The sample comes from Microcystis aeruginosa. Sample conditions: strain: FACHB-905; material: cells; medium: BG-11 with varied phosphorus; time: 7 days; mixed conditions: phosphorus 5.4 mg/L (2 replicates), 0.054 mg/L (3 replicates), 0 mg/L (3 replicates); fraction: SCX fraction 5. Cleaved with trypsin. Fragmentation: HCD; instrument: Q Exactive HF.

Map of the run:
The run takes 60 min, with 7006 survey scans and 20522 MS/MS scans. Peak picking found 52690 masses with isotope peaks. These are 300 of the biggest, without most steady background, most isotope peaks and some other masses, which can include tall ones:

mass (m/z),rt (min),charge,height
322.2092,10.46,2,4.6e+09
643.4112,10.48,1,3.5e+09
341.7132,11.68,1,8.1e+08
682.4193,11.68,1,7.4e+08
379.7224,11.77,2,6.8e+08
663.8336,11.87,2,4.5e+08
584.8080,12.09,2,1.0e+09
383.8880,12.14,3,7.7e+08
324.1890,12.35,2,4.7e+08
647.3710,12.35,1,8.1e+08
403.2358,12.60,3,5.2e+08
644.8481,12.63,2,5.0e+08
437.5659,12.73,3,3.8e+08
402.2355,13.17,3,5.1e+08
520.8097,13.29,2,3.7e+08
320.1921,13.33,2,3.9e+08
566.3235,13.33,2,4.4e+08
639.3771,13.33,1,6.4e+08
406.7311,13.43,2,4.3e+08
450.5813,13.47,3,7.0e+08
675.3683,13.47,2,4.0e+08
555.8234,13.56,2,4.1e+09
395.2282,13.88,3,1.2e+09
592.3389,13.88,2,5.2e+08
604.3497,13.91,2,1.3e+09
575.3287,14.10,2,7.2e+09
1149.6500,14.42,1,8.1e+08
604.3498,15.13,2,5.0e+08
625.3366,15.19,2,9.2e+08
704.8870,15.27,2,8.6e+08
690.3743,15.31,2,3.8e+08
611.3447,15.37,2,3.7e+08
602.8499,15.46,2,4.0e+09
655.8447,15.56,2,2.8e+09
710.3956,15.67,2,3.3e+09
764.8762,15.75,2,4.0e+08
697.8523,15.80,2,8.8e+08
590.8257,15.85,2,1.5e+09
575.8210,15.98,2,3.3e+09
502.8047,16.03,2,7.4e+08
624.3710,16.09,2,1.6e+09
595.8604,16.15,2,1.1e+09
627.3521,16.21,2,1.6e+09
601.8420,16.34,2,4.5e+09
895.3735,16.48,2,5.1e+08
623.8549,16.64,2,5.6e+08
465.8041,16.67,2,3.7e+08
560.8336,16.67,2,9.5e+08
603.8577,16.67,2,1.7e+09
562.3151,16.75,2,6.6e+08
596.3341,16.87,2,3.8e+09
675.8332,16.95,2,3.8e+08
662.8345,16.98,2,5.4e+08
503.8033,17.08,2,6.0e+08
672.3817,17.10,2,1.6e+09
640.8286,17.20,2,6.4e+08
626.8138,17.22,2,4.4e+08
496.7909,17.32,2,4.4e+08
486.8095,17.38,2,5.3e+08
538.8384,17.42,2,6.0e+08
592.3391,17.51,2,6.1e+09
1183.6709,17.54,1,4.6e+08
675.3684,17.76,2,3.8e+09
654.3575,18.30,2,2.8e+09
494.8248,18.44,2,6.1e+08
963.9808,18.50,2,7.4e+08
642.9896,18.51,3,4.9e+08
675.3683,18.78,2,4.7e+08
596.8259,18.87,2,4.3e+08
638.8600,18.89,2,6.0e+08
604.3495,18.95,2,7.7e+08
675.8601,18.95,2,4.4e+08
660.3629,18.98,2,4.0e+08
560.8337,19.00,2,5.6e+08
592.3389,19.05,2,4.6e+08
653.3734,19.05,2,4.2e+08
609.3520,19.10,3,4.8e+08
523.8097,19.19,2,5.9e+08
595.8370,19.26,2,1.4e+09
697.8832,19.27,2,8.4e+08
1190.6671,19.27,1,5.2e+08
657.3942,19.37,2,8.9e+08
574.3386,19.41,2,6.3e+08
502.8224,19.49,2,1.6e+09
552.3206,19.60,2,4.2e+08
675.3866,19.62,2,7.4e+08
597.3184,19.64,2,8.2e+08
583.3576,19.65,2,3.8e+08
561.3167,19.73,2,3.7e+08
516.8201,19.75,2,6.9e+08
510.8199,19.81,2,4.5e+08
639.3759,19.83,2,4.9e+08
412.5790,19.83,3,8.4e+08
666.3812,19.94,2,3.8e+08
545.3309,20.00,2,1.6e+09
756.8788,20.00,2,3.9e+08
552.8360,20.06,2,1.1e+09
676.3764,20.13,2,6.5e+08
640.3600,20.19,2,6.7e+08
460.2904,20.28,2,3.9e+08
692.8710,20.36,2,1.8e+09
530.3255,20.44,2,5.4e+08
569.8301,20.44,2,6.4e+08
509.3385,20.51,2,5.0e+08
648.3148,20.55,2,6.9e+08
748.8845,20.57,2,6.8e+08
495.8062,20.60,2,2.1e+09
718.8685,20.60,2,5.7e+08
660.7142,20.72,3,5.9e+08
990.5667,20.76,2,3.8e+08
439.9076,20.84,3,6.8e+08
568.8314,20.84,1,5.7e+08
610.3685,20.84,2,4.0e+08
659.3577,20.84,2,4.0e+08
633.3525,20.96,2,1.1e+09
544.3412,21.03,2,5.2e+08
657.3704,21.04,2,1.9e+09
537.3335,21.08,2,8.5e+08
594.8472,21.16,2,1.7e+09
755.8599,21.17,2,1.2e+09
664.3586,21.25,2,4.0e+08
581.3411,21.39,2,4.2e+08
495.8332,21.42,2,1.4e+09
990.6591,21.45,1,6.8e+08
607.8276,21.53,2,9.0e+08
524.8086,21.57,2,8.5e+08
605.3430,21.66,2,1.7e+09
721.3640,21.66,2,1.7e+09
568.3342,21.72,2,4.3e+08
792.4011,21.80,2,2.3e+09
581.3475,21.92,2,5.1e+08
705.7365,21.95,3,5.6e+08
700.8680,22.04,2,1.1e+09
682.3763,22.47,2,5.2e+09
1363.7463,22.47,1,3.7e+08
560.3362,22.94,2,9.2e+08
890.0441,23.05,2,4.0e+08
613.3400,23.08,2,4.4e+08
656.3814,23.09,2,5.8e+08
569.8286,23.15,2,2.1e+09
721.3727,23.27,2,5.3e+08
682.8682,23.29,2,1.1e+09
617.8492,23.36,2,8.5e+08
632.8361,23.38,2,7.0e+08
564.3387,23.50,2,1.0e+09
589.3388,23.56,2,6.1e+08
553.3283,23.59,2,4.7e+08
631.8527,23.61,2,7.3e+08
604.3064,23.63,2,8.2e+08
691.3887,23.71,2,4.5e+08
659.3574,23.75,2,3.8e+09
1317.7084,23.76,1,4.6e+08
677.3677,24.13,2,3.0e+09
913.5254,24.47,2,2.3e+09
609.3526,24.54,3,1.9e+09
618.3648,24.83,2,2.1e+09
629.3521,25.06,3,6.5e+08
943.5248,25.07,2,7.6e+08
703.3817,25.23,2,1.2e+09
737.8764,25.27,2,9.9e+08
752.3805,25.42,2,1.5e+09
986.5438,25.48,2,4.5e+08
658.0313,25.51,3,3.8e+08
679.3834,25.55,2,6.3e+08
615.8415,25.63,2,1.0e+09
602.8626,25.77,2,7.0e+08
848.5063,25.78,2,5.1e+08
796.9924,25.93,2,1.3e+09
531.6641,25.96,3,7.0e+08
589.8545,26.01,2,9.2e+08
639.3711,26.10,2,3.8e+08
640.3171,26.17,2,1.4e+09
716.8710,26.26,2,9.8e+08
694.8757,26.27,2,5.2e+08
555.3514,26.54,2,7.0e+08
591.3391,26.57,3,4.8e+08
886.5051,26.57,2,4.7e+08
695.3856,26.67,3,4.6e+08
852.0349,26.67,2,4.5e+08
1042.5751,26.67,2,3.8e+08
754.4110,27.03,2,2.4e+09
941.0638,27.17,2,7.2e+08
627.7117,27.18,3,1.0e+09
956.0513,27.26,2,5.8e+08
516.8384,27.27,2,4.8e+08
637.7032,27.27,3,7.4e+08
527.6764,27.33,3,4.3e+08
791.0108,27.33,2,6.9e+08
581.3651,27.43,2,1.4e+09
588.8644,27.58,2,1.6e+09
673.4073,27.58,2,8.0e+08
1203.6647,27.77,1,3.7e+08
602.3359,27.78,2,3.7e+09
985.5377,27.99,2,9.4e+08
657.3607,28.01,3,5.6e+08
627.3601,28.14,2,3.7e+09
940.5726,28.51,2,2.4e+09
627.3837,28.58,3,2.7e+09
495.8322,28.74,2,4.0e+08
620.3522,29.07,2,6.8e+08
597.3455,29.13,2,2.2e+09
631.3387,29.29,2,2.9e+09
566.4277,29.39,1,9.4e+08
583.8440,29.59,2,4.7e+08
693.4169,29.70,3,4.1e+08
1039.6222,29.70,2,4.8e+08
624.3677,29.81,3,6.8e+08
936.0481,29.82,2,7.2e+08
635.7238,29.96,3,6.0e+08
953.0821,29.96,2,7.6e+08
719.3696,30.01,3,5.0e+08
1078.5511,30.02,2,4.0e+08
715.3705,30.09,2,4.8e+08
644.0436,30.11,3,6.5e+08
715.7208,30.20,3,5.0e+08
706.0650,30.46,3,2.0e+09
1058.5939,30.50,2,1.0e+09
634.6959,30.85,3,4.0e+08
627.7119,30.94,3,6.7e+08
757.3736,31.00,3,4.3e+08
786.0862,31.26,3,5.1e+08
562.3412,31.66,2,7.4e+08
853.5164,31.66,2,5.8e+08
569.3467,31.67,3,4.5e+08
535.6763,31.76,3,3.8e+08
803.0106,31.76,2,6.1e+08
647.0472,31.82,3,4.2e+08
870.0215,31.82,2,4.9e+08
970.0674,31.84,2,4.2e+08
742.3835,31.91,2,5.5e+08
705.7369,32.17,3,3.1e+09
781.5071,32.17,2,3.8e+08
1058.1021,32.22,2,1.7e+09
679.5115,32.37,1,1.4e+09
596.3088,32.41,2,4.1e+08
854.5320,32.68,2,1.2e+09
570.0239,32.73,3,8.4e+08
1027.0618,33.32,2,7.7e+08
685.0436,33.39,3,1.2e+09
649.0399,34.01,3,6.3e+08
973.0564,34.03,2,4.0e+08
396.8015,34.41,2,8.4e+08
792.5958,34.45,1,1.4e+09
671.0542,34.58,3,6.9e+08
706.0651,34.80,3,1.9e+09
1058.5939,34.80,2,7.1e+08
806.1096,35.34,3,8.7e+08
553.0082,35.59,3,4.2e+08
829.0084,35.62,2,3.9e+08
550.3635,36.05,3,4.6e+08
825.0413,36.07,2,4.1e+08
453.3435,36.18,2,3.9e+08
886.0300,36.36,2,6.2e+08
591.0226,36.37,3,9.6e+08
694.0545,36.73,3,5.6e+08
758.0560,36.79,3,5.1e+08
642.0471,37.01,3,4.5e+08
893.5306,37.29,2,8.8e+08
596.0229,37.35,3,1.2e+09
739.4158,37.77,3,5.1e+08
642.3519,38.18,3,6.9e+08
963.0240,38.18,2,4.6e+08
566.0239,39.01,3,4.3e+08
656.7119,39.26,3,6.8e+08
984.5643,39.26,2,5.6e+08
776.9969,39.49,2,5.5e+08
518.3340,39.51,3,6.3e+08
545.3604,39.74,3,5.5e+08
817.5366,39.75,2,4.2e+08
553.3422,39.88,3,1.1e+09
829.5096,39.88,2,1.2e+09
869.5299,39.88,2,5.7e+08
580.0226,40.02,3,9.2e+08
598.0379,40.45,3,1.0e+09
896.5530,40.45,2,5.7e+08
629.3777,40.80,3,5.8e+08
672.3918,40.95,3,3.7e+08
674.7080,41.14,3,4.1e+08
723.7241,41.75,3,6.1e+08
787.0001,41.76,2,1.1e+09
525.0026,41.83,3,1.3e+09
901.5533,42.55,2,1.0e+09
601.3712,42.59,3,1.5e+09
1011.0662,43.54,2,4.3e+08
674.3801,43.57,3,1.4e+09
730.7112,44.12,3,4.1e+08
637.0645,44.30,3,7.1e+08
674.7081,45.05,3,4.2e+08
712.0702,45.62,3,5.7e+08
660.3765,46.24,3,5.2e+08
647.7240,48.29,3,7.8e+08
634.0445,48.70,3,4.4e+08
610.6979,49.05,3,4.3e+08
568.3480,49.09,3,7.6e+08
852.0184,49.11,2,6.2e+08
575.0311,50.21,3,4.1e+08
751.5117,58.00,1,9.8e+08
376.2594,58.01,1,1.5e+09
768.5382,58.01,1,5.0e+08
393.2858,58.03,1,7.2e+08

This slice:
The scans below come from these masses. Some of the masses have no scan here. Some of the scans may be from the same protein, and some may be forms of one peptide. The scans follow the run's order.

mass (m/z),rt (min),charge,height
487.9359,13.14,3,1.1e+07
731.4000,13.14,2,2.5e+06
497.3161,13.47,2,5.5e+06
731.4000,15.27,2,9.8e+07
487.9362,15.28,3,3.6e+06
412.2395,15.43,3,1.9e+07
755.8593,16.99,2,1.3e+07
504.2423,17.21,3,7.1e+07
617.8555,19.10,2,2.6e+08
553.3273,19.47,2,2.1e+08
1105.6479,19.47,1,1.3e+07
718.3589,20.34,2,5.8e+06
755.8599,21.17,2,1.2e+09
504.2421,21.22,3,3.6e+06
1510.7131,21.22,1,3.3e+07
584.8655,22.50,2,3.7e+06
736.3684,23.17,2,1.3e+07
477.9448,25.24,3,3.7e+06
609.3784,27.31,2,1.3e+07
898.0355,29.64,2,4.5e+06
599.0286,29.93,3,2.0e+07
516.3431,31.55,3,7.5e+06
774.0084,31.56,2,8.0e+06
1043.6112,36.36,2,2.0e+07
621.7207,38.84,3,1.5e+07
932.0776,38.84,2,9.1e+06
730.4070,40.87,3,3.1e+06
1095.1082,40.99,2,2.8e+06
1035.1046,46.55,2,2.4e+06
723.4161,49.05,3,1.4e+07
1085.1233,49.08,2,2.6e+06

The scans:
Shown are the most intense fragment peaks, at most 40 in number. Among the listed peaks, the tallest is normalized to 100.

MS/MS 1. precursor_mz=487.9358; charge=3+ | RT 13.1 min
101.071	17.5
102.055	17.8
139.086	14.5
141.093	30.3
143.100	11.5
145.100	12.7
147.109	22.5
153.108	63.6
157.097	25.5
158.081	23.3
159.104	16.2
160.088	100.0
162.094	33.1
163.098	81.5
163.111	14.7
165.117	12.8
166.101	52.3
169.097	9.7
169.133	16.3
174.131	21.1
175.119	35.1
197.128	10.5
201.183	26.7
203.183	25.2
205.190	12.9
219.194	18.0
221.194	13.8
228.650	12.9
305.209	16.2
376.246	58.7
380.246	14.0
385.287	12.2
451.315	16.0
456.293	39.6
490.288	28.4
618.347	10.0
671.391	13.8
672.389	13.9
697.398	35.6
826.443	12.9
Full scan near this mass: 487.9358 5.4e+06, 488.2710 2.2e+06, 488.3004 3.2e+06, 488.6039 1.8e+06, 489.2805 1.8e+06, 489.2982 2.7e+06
Peak annotations:
  101.071 Imm-Q
  102.055 Imm-E
  175.119 y1
  228.650 y4(2+)
  305.209 whole tag
  376.246 b1
  456.293 y4
  490.288 b2
  618.347 b3
  697.398 y7-H2O
  826.443 y8-H2O
Match: [iTRAQ8plex]-ANQEATSPAIR
Est. probability: 99%
Alternative assignments: -
Protein: Aminomethyltransferase (gcvT, B0JJ08)

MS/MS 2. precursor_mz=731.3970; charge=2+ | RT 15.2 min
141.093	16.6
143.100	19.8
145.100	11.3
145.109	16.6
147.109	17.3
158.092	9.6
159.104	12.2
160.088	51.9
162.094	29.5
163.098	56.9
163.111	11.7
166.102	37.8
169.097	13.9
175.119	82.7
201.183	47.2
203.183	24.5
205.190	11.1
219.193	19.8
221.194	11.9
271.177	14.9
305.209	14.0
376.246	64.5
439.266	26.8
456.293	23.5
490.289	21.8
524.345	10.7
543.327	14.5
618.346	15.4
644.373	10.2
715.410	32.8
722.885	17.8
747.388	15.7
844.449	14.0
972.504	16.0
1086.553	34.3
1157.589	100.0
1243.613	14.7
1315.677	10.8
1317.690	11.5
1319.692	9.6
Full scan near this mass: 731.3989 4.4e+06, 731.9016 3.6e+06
Same neutral mass as scan 1, at another charge, but 2 min later. The peaks in common include that scan's b1, b2, b3, y1 and y4.
Peak annotations:
  158.092 y1-NH3
  169.097 internal PA
  175.119 y1
  271.177 y2-NH3
  305.209 whole tag
  376.246 b1
  439.266 y4-NH3
  456.293 y4
  490.289 b2
  543.327 y5
  618.346 b3
  644.373 y6
  715.410 y7
  722.885 p-NH3(2+)
  747.388 b4
  844.449 y8
  972.504 y9
  1086.553 y10
  1157.589 b9-NH3
Match: [iTRAQ8plex]-ANQEATSPAIR
Est. probability: 99%
Alternative assignments: -
Protein: Aminomethyltransferase (gcvT, B0JJ08)

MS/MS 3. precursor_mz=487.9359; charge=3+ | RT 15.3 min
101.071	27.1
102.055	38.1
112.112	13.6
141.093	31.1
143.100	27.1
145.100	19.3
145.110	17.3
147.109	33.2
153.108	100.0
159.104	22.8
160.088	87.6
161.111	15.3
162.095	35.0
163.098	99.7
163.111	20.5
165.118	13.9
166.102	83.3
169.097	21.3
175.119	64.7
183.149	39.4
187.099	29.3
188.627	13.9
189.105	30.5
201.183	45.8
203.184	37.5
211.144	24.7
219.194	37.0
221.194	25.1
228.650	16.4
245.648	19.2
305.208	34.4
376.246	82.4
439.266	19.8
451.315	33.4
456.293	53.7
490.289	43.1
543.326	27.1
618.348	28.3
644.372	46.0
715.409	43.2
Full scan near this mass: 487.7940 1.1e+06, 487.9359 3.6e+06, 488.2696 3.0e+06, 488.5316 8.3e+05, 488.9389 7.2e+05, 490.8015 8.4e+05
The same precursor as scan 1, but 2 min later. The peaks in common include that scan's b1, b2, b3, y1, y4 and y4(2+).
Peak annotations:
  101.071 Imm-Q
  102.055 Imm-E
  175.119 y1
  228.650 y4(2+)
  376.246 b1
  439.266 y4-NH3
  456.293 y4
  490.289 b2
  543.326 y5
  618.348 b3
  644.372 y6
  715.409 y7
Match: [iTRAQ8plex]-ANQEATSPAIR
Est. probability: 99%
Alternative assignments: -
Protein: Aminomethyltransferase (gcvT, B0JJ08)

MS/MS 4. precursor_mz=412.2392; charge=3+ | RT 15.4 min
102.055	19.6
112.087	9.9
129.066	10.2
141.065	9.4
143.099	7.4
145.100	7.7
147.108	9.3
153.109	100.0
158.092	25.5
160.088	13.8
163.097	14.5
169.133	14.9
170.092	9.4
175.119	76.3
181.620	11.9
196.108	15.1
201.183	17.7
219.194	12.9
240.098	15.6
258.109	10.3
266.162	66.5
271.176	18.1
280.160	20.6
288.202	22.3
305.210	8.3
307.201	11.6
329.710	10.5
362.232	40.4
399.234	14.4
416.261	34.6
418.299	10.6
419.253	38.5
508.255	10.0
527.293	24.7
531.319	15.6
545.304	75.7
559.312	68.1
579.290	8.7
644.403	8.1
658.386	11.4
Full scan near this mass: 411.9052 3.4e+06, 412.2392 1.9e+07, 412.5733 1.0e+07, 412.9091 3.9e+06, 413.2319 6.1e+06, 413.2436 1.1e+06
Peak annotations:
  102.055 Imm-E
  112.087 Imm-R-NH3
  158.092 y1-NH3
  175.119 y1
  240.098 internal EQ-H2O
  258.109 internal EQ
  271.176 y2-NH3
  288.202 y2
  305.210 whole tag
  362.232 b1
  399.234 y3-NH3
  416.261 y3
  419.253 b2
  527.293 y4-H2O
  545.304 y4
  559.312 b4-H2O
  658.386 y5
Match: [iTRAQ8plex]-GGTGIEQLR
Est. probability: 99%
Alternative assignments: -
Protein: Small ribosomal subunit protein uS3 (rpsC, B0JHZ7)

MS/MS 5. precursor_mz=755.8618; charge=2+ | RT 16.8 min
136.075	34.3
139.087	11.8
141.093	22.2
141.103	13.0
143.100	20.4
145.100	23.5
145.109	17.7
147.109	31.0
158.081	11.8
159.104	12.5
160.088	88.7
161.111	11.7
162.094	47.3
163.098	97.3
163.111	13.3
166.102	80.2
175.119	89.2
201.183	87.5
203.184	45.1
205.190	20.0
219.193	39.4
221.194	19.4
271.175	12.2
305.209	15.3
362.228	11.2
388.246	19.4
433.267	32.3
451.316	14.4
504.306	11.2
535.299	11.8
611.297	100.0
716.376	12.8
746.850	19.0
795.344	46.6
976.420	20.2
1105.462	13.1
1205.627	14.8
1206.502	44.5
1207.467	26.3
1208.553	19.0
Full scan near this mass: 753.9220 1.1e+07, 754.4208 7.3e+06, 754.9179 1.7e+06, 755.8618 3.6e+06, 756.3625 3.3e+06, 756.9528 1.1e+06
Peak annotations:
  136.075 Imm-Y
  175.119 y1
  271.175 y2-NH3
  535.299 b2
  611.297 y4
  746.850 p-H2O(2+)
  795.344 y6-H2O
  976.420 y7
  1105.462 y8
Match: [iTRAQ8plex]-TEYSDC[Carbamidomethyl]YIR
Est. probability: 99%
Alternative assignments: -
Protein: Ribulose bisphosphate carboxylase small subunit (rbcS, B0JVL6)

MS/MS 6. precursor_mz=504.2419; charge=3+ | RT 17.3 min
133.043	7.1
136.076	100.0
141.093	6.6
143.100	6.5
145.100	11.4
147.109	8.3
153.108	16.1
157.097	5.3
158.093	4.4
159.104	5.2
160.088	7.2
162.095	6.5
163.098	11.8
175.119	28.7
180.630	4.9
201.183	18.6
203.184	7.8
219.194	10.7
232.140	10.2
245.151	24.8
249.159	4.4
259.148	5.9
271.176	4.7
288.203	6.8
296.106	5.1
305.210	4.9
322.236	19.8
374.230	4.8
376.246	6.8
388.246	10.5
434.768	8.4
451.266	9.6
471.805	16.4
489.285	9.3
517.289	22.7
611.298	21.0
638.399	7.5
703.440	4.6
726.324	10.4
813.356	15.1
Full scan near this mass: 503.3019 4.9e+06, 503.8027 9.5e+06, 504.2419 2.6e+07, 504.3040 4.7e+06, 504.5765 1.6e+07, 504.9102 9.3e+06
Peak annotations:
  133.043 Imm-C(cam)
  136.076 Imm-Y
  158.093 y1-NH3
  175.119 y1
  271.176 y2-NH3
  288.203 y2
  451.266 y3
  517.289 b2-H2O
  611.298 y4
  726.324 y5
  813.356 y6
Match: [iTRAQ8plex]-TEYSDC[Carbamidomethyl]YIR
Est. probability: 99%
Alternative assignments: -
Protein: Ribulose bisphosphate carboxylase small subunit (rbcS, B0JVL6)

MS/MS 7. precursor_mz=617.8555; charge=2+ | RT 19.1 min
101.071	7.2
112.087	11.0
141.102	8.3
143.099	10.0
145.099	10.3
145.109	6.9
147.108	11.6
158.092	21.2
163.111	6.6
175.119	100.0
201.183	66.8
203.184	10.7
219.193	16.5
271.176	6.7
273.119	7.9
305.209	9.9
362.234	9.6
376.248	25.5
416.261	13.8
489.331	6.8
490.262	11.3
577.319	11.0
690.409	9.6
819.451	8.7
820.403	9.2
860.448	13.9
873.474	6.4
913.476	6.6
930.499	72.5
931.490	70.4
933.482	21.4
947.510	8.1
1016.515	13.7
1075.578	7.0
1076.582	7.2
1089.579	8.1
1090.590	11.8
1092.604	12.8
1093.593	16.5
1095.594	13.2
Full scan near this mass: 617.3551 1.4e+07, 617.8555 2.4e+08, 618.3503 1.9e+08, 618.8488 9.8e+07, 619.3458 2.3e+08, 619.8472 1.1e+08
The same neutral mass as scan 4, at another charge, but 4 min later. The peaks in common include that scan's b1, y1 and y3.
Peak annotations:
  101.071 Imm-Q
  112.087 Imm-R-NH3
  158.092 y1-NH3
  175.119 y1
  271.176 y2-NH3
  362.234 b1
  416.261 y3
  577.319 b4
  690.409 b5
  819.451 b6
  873.474 y8
  947.510 b7
Match: [iTRAQ8plex]-GGTGIEQLR
Est. probability: 99%
Alternative assignments: -
Protein: Small ribosomal subunit protein uS3 (rpsC, B0JHZ7)

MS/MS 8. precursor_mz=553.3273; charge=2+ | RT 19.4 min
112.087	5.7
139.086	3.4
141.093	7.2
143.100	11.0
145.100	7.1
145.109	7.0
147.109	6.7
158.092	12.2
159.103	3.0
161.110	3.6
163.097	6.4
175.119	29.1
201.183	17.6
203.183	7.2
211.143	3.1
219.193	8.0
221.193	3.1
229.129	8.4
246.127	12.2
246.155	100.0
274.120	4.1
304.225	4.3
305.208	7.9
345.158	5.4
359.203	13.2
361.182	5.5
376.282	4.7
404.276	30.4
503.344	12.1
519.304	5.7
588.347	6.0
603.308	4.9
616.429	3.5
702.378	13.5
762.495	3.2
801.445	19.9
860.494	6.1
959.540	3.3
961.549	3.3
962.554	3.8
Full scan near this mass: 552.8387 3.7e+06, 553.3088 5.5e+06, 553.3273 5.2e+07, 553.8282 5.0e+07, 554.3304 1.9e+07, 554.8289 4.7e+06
Peak annotations:
  112.087 Imm-R-NH3
  158.092 y1-NH3
  175.119 y1
  229.129 y2-NH3
  246.155 y2
  361.182 y3
  376.282 a1
  404.276 b1
  503.344 b2
  603.308 y5
  616.429 b3
  702.378 y6
  860.494 b5
Match: [iTRAQ8plex]-VVIEDAR
Est. probability: 99%
Alternative assignments: -
Protein: Uncharacterized protein (MAE_22790, B0JG96)

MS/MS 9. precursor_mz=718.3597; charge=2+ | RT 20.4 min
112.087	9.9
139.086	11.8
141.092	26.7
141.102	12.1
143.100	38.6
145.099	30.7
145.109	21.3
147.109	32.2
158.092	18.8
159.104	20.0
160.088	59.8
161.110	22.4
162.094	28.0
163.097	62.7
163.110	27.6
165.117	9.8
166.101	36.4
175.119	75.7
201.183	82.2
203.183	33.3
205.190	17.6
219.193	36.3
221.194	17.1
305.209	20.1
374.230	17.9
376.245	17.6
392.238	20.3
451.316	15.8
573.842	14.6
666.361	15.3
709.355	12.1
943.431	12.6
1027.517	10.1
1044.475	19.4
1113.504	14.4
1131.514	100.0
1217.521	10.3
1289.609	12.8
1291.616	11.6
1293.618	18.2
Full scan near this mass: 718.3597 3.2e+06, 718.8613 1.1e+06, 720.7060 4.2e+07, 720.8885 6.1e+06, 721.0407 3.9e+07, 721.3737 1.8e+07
Peak annotations:
  112.087 Imm-R-NH3
  158.092 y1-NH3
  175.119 y1
  392.238 b1
  709.355 p-H2O(2+)
  943.431 y8
  1044.475 y9
Match: [iTRAQ8plex]-STSSFSC[Carbamidomethyl]LSR
Est. probability: 90%
Alternative assignments: -
Protein: Keratin, type II cytoskeletal 2 epidermal (KRT2, P35908, Homo sapiens) (or a close relative), a common contaminant

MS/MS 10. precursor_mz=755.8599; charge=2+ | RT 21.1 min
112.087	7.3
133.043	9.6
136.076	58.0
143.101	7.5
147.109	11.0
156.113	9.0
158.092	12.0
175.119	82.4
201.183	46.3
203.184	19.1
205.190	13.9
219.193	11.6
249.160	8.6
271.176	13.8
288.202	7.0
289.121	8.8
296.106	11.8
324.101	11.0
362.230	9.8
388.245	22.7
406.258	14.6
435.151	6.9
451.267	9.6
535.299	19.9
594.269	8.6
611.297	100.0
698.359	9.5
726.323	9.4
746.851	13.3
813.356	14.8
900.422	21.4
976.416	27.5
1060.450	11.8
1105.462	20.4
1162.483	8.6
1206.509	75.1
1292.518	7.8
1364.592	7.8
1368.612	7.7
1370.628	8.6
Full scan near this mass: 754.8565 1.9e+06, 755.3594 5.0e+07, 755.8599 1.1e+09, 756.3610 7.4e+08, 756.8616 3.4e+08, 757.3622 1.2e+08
Same neutral mass as scan 6, in a different charge state, but 4 min later. Shared peaks include that scan's y1, y2, y3, y4, y5 and y6.
Peak annotations:
  112.087 Imm-R-NH3
  133.043 Imm-C(cam)
  136.076 Imm-Y
  158.092 y1-NH3
  175.119 y1
  271.176 y2-NH3
  288.202 y2
  296.106 internal C[Carbamidomethyl]Y-CO
  324.101 internal C[Carbamidomethyl]Y
  406.258 b1
  451.267 y3
  535.299 b2
  594.269 y4-NH3
  611.297 y4
  698.359 b3
  726.323 y5
  746.851 p-H2O(2+)
  813.356 y6
  900.422 b5
  976.416 y7
  1060.450 b6
  1105.462 y8
Match: [iTRAQ8plex]-TEYSDC[Carbamidomethyl]YIR
Est. probability: 99%
Alternative assignments: -
Protein: Ribulose bisphosphate carboxylase small subunit (rbcS, B0JVL6)

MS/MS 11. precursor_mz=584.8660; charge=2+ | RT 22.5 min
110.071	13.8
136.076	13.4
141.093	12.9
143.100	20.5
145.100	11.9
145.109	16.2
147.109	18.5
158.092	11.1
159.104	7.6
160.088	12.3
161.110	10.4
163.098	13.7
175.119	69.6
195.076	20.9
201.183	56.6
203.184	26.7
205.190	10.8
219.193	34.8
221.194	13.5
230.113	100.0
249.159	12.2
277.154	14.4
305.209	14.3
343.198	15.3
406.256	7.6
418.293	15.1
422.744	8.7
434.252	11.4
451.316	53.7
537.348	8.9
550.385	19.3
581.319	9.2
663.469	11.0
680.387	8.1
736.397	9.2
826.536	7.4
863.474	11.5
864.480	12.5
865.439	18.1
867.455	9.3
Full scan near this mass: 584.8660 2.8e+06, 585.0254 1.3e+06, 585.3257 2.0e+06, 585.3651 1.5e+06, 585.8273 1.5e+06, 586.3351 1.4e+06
Peak annotations:
  136.076 Imm-Y
  230.113 b2
  343.198 b3
  451.316 y1
  550.385 y2
  663.469 y3
  826.536 y4
Match: TQIYLVK[iTRAQ8plex]
Est. probability: 98%
Alternative assignments: -
Protein: Uncharacterized protein (MAE_22790, B0JG96)

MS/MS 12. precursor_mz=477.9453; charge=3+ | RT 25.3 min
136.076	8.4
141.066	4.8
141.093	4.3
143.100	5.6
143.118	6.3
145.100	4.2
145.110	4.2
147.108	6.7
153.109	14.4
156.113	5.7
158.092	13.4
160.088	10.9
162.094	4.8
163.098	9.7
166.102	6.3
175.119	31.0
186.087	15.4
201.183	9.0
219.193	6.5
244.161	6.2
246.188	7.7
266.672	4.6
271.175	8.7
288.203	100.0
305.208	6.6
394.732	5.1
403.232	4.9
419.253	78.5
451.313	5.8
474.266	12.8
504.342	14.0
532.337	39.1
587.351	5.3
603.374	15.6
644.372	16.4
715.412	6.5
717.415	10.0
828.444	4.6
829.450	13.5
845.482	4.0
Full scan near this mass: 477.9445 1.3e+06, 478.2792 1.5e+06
Peak annotations:
  158.092 y1-NH3
  175.119 y1
  186.087 internal AN
  271.175 y2-NH3
  288.203 y2
  403.232 y3
  419.253 b1
  474.266 y4
  504.342 a2
  532.337 b2
  587.351 y5
  603.374 b3
  644.372 y6
  715.412 y7
  717.415 b4
  828.444 b6-NH3
  829.450 y8
  845.482 b6
Match: [iTRAQ8plex]-NLANAGIADIR
Est. probability: 99%
Alternative assignments: -
Protein: Small ribosomal subunit protein uS3 (rpsC, B0JHZ7)

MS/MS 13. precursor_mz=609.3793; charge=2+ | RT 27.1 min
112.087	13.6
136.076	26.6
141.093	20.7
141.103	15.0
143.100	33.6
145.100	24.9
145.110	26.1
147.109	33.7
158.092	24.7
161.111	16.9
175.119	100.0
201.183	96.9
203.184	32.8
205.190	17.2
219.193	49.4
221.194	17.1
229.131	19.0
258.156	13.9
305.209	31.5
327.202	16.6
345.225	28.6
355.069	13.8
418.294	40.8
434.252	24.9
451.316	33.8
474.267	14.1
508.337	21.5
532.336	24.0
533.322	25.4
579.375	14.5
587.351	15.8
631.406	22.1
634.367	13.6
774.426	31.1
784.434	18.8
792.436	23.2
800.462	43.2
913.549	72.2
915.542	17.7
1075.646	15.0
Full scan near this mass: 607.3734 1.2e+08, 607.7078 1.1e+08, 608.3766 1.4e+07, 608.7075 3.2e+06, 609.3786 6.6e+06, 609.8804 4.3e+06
Peak annotations:
  112.087 Imm-R-NH3
  158.092 y1-NH3
  175.119 y1
  229.131 y2-NH3
  327.202 internal NVI
  345.225 y3
  418.294 b1
  474.267 y4
  532.336 b2
  587.351 y5
  631.406 b3
  800.462 y7
Match: [iTRAQ8plex]-INVIEVAR
Est. probability: 99%
Alternative assignments: -
Protein: Small ribosomal subunit protein uS3 (rpsC, B0JHZ7)

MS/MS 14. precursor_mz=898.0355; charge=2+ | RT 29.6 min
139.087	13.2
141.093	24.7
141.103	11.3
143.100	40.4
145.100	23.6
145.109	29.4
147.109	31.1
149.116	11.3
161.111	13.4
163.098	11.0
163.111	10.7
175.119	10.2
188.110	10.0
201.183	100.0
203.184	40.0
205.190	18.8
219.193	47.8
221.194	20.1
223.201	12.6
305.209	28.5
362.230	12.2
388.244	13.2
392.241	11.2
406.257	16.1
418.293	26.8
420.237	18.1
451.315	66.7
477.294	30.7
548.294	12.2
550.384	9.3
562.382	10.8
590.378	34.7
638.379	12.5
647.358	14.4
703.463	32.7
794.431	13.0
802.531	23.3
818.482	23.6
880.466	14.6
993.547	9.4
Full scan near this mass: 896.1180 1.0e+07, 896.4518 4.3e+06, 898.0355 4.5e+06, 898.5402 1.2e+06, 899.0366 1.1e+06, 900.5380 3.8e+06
Peak annotations:
  305.209 whole tag
  406.257 b1
  451.315 y1
  477.294 b2
  562.382 a3
  590.378 b3
  703.463 b4
  802.531 b5
  880.466 y6
  993.547 y7
Match: [iTRAQ8plex]-TAILVIGGAEDK[iTRAQ8plex]
Est. probability: 90%
Alternative assignments: -
Protein: Cyanophycinase (cphB, B0JJC5)

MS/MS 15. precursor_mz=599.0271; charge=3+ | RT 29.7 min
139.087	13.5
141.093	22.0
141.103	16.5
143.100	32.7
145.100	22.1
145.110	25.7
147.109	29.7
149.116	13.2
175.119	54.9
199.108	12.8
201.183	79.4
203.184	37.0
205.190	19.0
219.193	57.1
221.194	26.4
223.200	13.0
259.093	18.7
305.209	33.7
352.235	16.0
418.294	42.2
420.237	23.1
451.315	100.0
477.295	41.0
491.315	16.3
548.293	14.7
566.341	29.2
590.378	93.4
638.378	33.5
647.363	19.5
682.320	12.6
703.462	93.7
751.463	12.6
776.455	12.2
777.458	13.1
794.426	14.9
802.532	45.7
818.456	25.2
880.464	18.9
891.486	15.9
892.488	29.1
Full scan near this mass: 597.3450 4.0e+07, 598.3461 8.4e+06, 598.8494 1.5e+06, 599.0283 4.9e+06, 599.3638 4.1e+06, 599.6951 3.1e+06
The same neutral mass as scan 14, at another charge and at about the same time. Shared peaks include that scan's b2, b3, b4, b5, y1 and y6.
Peak annotations:
  305.209 whole tag
  451.315 y1
  477.295 b2
  566.341 y2
  590.378 b3
  703.462 b4
  802.532 b5
  880.464 y6
Match: [iTRAQ8plex]-TAILVIGGAEDK[iTRAQ8plex]
Est. probability: 99%
Alternative assignments: -
Protein: Cyanophycinase (cphB, B0JJC5)

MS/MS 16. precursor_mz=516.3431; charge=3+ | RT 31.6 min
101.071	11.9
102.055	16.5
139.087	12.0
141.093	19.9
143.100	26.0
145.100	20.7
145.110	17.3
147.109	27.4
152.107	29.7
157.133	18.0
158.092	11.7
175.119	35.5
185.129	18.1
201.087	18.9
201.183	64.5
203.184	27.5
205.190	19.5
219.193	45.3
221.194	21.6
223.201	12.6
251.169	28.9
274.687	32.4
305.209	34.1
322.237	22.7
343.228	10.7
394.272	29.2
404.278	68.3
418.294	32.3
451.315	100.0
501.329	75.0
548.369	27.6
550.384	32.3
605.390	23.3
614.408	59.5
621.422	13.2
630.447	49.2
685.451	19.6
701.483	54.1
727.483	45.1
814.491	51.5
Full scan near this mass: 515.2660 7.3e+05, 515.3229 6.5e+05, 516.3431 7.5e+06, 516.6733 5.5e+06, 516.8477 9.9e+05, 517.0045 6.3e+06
Peak annotations:
  101.071 Imm-Q
  274.687 y2(2+)
  305.209 whole tag
  404.278 b1
  451.315 y1
  548.369 y2
  605.390 y3
  630.447 b3
  701.483 b4
Match: [iTRAQ8plex]-VLIALQGPK[iTRAQ8plex]
Est. probability: 99%
Alternative assignments: -
Protein: Aminomethyltransferase (gcvT, B0JJ08)

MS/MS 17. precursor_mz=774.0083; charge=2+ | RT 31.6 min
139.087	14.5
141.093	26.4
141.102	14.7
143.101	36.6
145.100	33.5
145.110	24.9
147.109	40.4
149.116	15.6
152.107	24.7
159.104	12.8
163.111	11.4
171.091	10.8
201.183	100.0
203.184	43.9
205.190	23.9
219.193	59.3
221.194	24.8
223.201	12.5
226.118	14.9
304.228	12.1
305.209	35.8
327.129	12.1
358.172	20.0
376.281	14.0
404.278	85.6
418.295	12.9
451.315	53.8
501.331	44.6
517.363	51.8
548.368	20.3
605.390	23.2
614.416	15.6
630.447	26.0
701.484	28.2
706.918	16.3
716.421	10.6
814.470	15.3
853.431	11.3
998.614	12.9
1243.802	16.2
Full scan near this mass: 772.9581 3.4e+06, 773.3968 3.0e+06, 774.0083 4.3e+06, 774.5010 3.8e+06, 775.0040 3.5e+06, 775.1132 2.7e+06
The same neutral mass as scan 16, at another charge and at about the same time. Recurring here: that scan's b1, b3, b4, y1, y2 and y3.
Peak annotations:
  305.209 whole tag
  376.281 a1
  404.278 b1
  451.315 y1
  517.363 b2
  548.368 y2
  605.390 y3
  630.447 b3
  701.484 b4
  716.421 y4-NH3
Match: [iTRAQ8plex]-VLIALQGPK[iTRAQ8plex]
Est. probability: 99%
Alternative assignments: -
Protein: Aminomethyltransferase (gcvT, B0JJ08)

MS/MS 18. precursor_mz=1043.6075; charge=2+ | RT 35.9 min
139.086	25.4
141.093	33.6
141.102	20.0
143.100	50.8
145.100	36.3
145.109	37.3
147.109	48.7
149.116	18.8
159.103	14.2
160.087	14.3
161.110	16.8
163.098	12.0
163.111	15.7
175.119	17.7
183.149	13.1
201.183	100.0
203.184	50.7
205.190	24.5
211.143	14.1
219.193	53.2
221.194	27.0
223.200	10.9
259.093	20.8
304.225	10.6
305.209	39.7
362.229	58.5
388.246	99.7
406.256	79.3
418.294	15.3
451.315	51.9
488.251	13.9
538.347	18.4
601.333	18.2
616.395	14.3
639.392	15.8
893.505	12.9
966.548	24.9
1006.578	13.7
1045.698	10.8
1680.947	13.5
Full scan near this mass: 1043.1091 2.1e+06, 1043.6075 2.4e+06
Peak annotations:
  305.209 whole tag
  406.256 b1
  451.315 y1
  538.347 y2
  616.395 b3
  639.392 y3
  966.548 y6
  1680.947 y12
Match: [iTRAQ8plex]-TPLYDLIAQQTSK[iTRAQ8plex]
Est. probability: 90%
Alternative assignments: -
Protein: Aminomethyltransferase (gcvT, B0JJ08)

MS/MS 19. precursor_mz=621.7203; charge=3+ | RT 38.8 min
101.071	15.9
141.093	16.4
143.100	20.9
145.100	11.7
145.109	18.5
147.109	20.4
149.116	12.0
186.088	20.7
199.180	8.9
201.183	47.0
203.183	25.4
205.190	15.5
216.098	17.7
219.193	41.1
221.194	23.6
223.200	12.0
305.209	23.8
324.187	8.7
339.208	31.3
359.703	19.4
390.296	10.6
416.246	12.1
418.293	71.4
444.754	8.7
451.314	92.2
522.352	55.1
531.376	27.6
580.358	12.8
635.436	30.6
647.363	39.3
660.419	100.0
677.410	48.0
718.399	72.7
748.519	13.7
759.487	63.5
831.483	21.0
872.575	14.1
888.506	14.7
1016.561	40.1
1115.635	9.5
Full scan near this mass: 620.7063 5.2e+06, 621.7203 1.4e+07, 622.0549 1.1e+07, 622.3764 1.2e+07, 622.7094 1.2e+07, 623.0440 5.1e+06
Peak annotations:
  101.071 Imm-Q
  305.209 whole tag
  390.296 a1
  418.293 b1
  451.314 y1
  522.352 y2
  635.436 y3
  748.519 y4
  1016.561 b7
  1115.635 b8
Match: [iTRAQ8plex]-IVGANQEVLLAK[iTRAQ8plex]
Est. probability: 90%
Alternative assignments: [iTRAQ8plex]-IVGANEQVLLAK[iTRAQ8plex] 5%
Protein: Dolichol-phosphate mannosyltransferase (MAE_20090, B0JXK4)
Further peaks fit a co-eluting peptide: [iTRAQ8plex]-LLEVISQTPEK[iTRAQ8plex], 3+, precursor 622.38. Ions: b2 531.376, y2 580.358, b3 660.419, y3 677.410, b4 759.487, b5 872.575

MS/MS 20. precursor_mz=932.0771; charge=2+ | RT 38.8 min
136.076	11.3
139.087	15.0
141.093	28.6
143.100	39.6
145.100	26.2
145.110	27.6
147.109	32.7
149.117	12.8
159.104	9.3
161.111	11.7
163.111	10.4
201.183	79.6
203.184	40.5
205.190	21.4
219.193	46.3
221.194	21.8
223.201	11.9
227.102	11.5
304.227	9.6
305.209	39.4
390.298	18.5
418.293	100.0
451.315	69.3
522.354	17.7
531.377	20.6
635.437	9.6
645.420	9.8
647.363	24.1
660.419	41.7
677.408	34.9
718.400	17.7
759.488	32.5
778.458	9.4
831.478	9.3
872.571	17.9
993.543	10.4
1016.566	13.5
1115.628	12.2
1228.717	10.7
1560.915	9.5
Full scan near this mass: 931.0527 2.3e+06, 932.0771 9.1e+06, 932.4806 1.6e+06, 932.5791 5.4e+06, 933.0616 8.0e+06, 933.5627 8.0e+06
The same neutral mass as scan 19, in a different charge state and at about the same time. The peaks in common include that scan's b1, b7, b8, y1, y2 and y3.
Peak annotations:
  305.209 whole tag
  390.298 a1
  418.293 b1
  451.315 y1
  522.354 y2
  635.437 y3
  645.420 b4
  1016.566 b7
  1115.628 b8
  1228.717 b9
Match: [iTRAQ8plex]-IVGANQEVLLAK[iTRAQ8plex]
Est. probability: 99%
Alternative assignments: -
Protein: Dolichol-phosphate mannosyltransferase (MAE_20090, B0JXK4)

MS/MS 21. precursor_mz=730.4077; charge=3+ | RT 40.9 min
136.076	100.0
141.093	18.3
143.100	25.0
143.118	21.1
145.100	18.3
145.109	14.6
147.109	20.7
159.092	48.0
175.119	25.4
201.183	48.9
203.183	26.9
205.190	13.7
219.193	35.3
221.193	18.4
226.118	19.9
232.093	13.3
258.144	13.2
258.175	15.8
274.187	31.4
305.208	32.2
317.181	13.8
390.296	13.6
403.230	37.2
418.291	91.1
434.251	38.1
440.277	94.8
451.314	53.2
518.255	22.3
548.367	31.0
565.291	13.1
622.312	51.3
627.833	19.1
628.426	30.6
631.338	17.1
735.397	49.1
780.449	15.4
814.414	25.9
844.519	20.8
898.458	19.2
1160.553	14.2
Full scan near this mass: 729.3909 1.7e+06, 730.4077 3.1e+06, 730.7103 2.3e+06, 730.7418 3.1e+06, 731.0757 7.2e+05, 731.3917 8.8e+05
Peak annotations:
  175.119 y1
  274.187 y2
  390.296 a1
  403.230 y3
  418.291 b1
  518.255 y4
  628.426 b3
  631.338 y5
  844.519 b5-H2O
Match: [iTRAQ8plex]-LPLFSVSGPQEVLN[Deamidated]EVR
Est. probability: 90%
Alternative assignments: -
Protein: Ribulose bisphosphate carboxylase small subunit (rbcS, B0JVL6)

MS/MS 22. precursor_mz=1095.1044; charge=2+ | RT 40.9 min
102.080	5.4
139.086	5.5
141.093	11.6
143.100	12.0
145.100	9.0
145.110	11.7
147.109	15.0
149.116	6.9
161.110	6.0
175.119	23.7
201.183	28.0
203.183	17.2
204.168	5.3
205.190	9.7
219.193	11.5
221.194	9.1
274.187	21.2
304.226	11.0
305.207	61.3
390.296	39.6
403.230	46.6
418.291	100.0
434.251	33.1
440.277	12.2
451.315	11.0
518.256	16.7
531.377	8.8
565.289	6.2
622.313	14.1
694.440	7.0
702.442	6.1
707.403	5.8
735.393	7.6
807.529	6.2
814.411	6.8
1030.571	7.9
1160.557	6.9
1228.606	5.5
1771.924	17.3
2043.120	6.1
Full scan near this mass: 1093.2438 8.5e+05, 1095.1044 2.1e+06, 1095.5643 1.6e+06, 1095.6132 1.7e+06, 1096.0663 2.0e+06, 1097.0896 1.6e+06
The same neutral mass as scan 21, at another charge and at about the same time. Shared peaks include scan 21's y1, y2, y3 and y4.
Peak annotations:
  175.119 y1
  274.187 y2
  403.230 y3
  518.256 y4
  1228.606 y11
  1771.924 y16
Match: [iTRAQ8plex]-LPLFSVSGPQEVLN[Deamidated]EVR
Est. probability: 90%
Alternative assignments: -
Protein: Ribulose bisphosphate carboxylase small subunit (rbcS, B0JVL6)

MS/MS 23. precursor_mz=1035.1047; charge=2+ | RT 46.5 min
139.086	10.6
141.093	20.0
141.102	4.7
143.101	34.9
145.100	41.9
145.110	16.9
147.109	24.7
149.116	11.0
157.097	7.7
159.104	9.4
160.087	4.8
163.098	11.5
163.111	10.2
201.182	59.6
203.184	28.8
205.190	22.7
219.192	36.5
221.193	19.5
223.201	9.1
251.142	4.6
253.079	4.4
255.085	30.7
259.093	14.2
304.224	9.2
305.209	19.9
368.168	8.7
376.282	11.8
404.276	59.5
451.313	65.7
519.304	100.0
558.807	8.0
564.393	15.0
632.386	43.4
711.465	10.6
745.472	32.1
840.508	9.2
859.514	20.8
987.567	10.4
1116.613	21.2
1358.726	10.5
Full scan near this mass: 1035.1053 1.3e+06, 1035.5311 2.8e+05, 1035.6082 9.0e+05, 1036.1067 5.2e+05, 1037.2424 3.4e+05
Peak annotations:
  305.209 whole tag
  376.282 a1
  404.276 b1
  451.313 y1
  519.304 b2
  564.393 y2
  632.386 b3
  711.465 y3
  745.472 b4
  840.508 y4
  859.514 b5
  987.567 b6
  1116.613 b7
  1358.726 b9
Match: [iTRAQ8plex]-VDLLNQEIEFLK[iTRAQ8plex]
Est. probability: 99%
Alternative assignments: -
Protein: Keratin, type II cytoskeletal 2 epidermal (KRT2, P35908, Homo sapiens) (or a close relative), a common contaminant

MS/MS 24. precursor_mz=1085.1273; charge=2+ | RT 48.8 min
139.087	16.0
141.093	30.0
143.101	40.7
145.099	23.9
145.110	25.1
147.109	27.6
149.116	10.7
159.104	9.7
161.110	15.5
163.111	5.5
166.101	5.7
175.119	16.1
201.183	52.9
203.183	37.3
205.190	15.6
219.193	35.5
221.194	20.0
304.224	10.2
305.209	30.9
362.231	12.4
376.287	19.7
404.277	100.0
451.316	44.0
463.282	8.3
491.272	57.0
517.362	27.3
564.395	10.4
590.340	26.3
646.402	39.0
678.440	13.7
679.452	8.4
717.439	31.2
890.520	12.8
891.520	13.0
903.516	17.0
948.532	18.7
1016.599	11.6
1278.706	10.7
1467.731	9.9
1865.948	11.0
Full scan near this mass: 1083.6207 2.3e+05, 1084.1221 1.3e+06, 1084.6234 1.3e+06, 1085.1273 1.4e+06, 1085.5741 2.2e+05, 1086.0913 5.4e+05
Peak annotations:
  305.209 whole tag
  376.287 a1
  404.277 b1
  451.316 y1
  517.362 b2
  564.395 y2
  646.402 b3
  678.440 y3
  717.439 b4
  890.520 y5
  891.520 y5+i
  903.516 b5
  1016.599 b6
Match: [iTRAQ8plex]-VLEAWLFNPDNLK[iTRAQ8plex] via the M+2 peak
Est. probability: 95%
Alternative assignments: [iTRAQ8plex]-VLEAWLFN[Deamidated]PDNLK[iTRAQ8plex] via the M+1 peak 5%
Protein: Uncharacterized protein (MAE_22790, B0JG96)

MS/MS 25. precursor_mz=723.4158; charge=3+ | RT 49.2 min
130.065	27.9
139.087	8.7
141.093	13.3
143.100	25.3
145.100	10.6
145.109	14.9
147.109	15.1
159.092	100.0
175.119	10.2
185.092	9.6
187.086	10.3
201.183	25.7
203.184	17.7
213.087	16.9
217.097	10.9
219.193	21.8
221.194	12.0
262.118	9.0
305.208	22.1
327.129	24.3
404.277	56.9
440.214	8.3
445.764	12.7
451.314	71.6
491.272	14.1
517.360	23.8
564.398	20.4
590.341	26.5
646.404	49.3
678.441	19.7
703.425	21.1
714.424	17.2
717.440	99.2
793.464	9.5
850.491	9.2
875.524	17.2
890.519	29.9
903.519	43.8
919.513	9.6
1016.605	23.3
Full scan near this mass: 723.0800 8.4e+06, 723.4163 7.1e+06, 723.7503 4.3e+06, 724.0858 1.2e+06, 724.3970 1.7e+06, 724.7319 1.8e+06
Peak annotations:
  159.092 Imm-W
  185.092 internal PD-CO
  213.087 internal PD
  262.118 internal FN
  305.208 whole tag
  327.129 internal NPD
  404.277 b1
  440.214 internal PDNL
  445.764 y5(2+)
  451.314 y1
  517.360 b2
  564.398 y2
  646.404 b3
  678.441 y3
  717.440 b4
  793.464 y4
  875.524 a5
  890.519 y5
  903.519 b5
  1016.605 b6
Match: [iTRAQ8plex]-VLEAWLFNPDNLK[iTRAQ8plex] via the M+1 peak
Est. probability: 95%
Alternative assignments: -
Protein: Uncharacterized protein (MAE_22790, B0JG96)

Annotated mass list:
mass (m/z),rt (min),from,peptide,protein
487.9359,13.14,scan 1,[iTRAQ8plex]-ANQEATSPAIR,gcvT
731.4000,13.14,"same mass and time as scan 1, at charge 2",[iTRAQ8plex]-ANQEATSPAIR,gcvT
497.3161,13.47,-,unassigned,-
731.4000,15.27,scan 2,[iTRAQ8plex]-ANQEATSPAIR,gcvT
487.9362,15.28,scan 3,[iTRAQ8plex]-ANQEATSPAIR,gcvT
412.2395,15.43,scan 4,[iTRAQ8plex]-GGTGIEQLR,rpsC
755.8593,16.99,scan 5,[iTRAQ8plex]-TEYSDC[Carbamidomethyl]YIR,rbcS
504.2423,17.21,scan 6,[iTRAQ8plex]-TEYSDC[Carbamidomethyl]YIR,rbcS
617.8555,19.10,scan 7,[iTRAQ8plex]-GGTGIEQLR,rpsC
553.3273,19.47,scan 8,[iTRAQ8plex]-VVIEDAR,Uncharacterized protein (B0JG96)
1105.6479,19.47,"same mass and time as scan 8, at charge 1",[iTRAQ8plex]-VVIEDAR,Uncharacterized protein (B0JG96)
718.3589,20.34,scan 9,[iTRAQ8plex]-STSSFSC[Carbamidomethyl]LSR,"KRT2 of Homo sapiens (or a close relative), a contaminant"
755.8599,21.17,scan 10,[iTRAQ8plex]-TEYSDC[Carbamidomethyl]YIR,rbcS
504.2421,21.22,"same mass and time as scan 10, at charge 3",[iTRAQ8plex]-TEYSDC[Carbamidomethyl]YIR,rbcS
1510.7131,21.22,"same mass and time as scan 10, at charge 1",[iTRAQ8plex]-TEYSDC[Carbamidomethyl]YIR,rbcS
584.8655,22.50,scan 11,TQIYLVK[iTRAQ8plex],Uncharacterized protein (B0JG96)
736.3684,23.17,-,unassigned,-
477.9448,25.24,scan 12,[iTRAQ8plex]-NLANAGIADIR,rpsC
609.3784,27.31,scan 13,[iTRAQ8plex]-INVIEVAR,rpsC
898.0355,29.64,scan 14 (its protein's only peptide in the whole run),[iTRAQ8plex]-TAILVIGGAEDK[iTRAQ8plex],cphB (rests on one peptide)
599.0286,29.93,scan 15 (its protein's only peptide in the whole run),[iTRAQ8plex]-TAILVIGGAEDK[iTRAQ8plex],cphB (rests on one peptide)
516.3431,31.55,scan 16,[iTRAQ8plex]-VLIALQGPK[iTRAQ8plex],gcvT
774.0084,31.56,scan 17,[iTRAQ8plex]-VLIALQGPK[iTRAQ8plex],gcvT
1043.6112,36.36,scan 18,[iTRAQ8plex]-TPLYDLIAQQTSK[iTRAQ8plex],gcvT
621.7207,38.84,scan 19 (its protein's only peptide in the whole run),[iTRAQ8plex]-IVGANQEVLLAK[iTRAQ8plex],Dolichol-phosphate mannosyltransferase (B0JXK4) (rests on one peptide)
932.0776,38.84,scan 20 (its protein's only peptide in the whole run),[iTRAQ8plex]-IVGANQEVLLAK[iTRAQ8plex],Dolichol-phosphate mannosyltransferase (B0JXK4) (rests on one peptide)
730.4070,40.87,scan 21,[iTRAQ8plex]-LPLFSVSGPQEVLN[Deamidated]EVR,rbcS
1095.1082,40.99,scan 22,[iTRAQ8plex]-LPLFSVSGPQEVLN[Deamidated]EVR,rbcS
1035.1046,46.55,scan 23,[iTRAQ8plex]-VDLLNQEIEFLK[iTRAQ8plex],"KRT2 of Homo sapiens (or a close relative), a contaminant"
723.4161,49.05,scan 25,[iTRAQ8plex]-VLEAWLFNPDNLK[iTRAQ8plex] via the M+1 peak,Uncharacterized protein (B0JG96)
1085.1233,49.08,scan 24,[iTRAQ8plex]-VLEAWLFNPDNLK[iTRAQ8plex] via the M+2 peak,Uncharacterized protein (B0JG96)

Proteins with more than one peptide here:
- Scans 1, 2, 3, 16, 17 and 18: 3 peptides of Aminomethyltransferase (gcvT, B0JJ08). These scans cover residues 2-25 and 151-159 of its 368 residues.
- Scans 4, 7, 12 and 13: 3 peptides of Small ribosomal subunit protein uS3 (rpsC, B0JHZ7). These scans cover residues 46-56, 80-88 and 103-110 of its 242 residues.
- Scans 5, 6, 10, 21 and 22: 2 peptides of Ribulose bisphosphate carboxylase small subunit (rbcS, B0JVL6). These scans cover residues 58-74 and 78-86 of its 111 residues.
- Scans 8, 11, 24 and 25: 3 peptides of Uncharacterized protein (MAE_22790, B0JG96). These scans cover residues 285-291, 377-383 and 526-538 of its 608 residues.
- Scans 9 and 23: 2 peptides of Keratin, type II cytoskeletal 2 epidermal (KRT2, P35908, Homo sapiens), a common contaminant. These scans cover residues 36-45 and 303-314 of its 639 residues.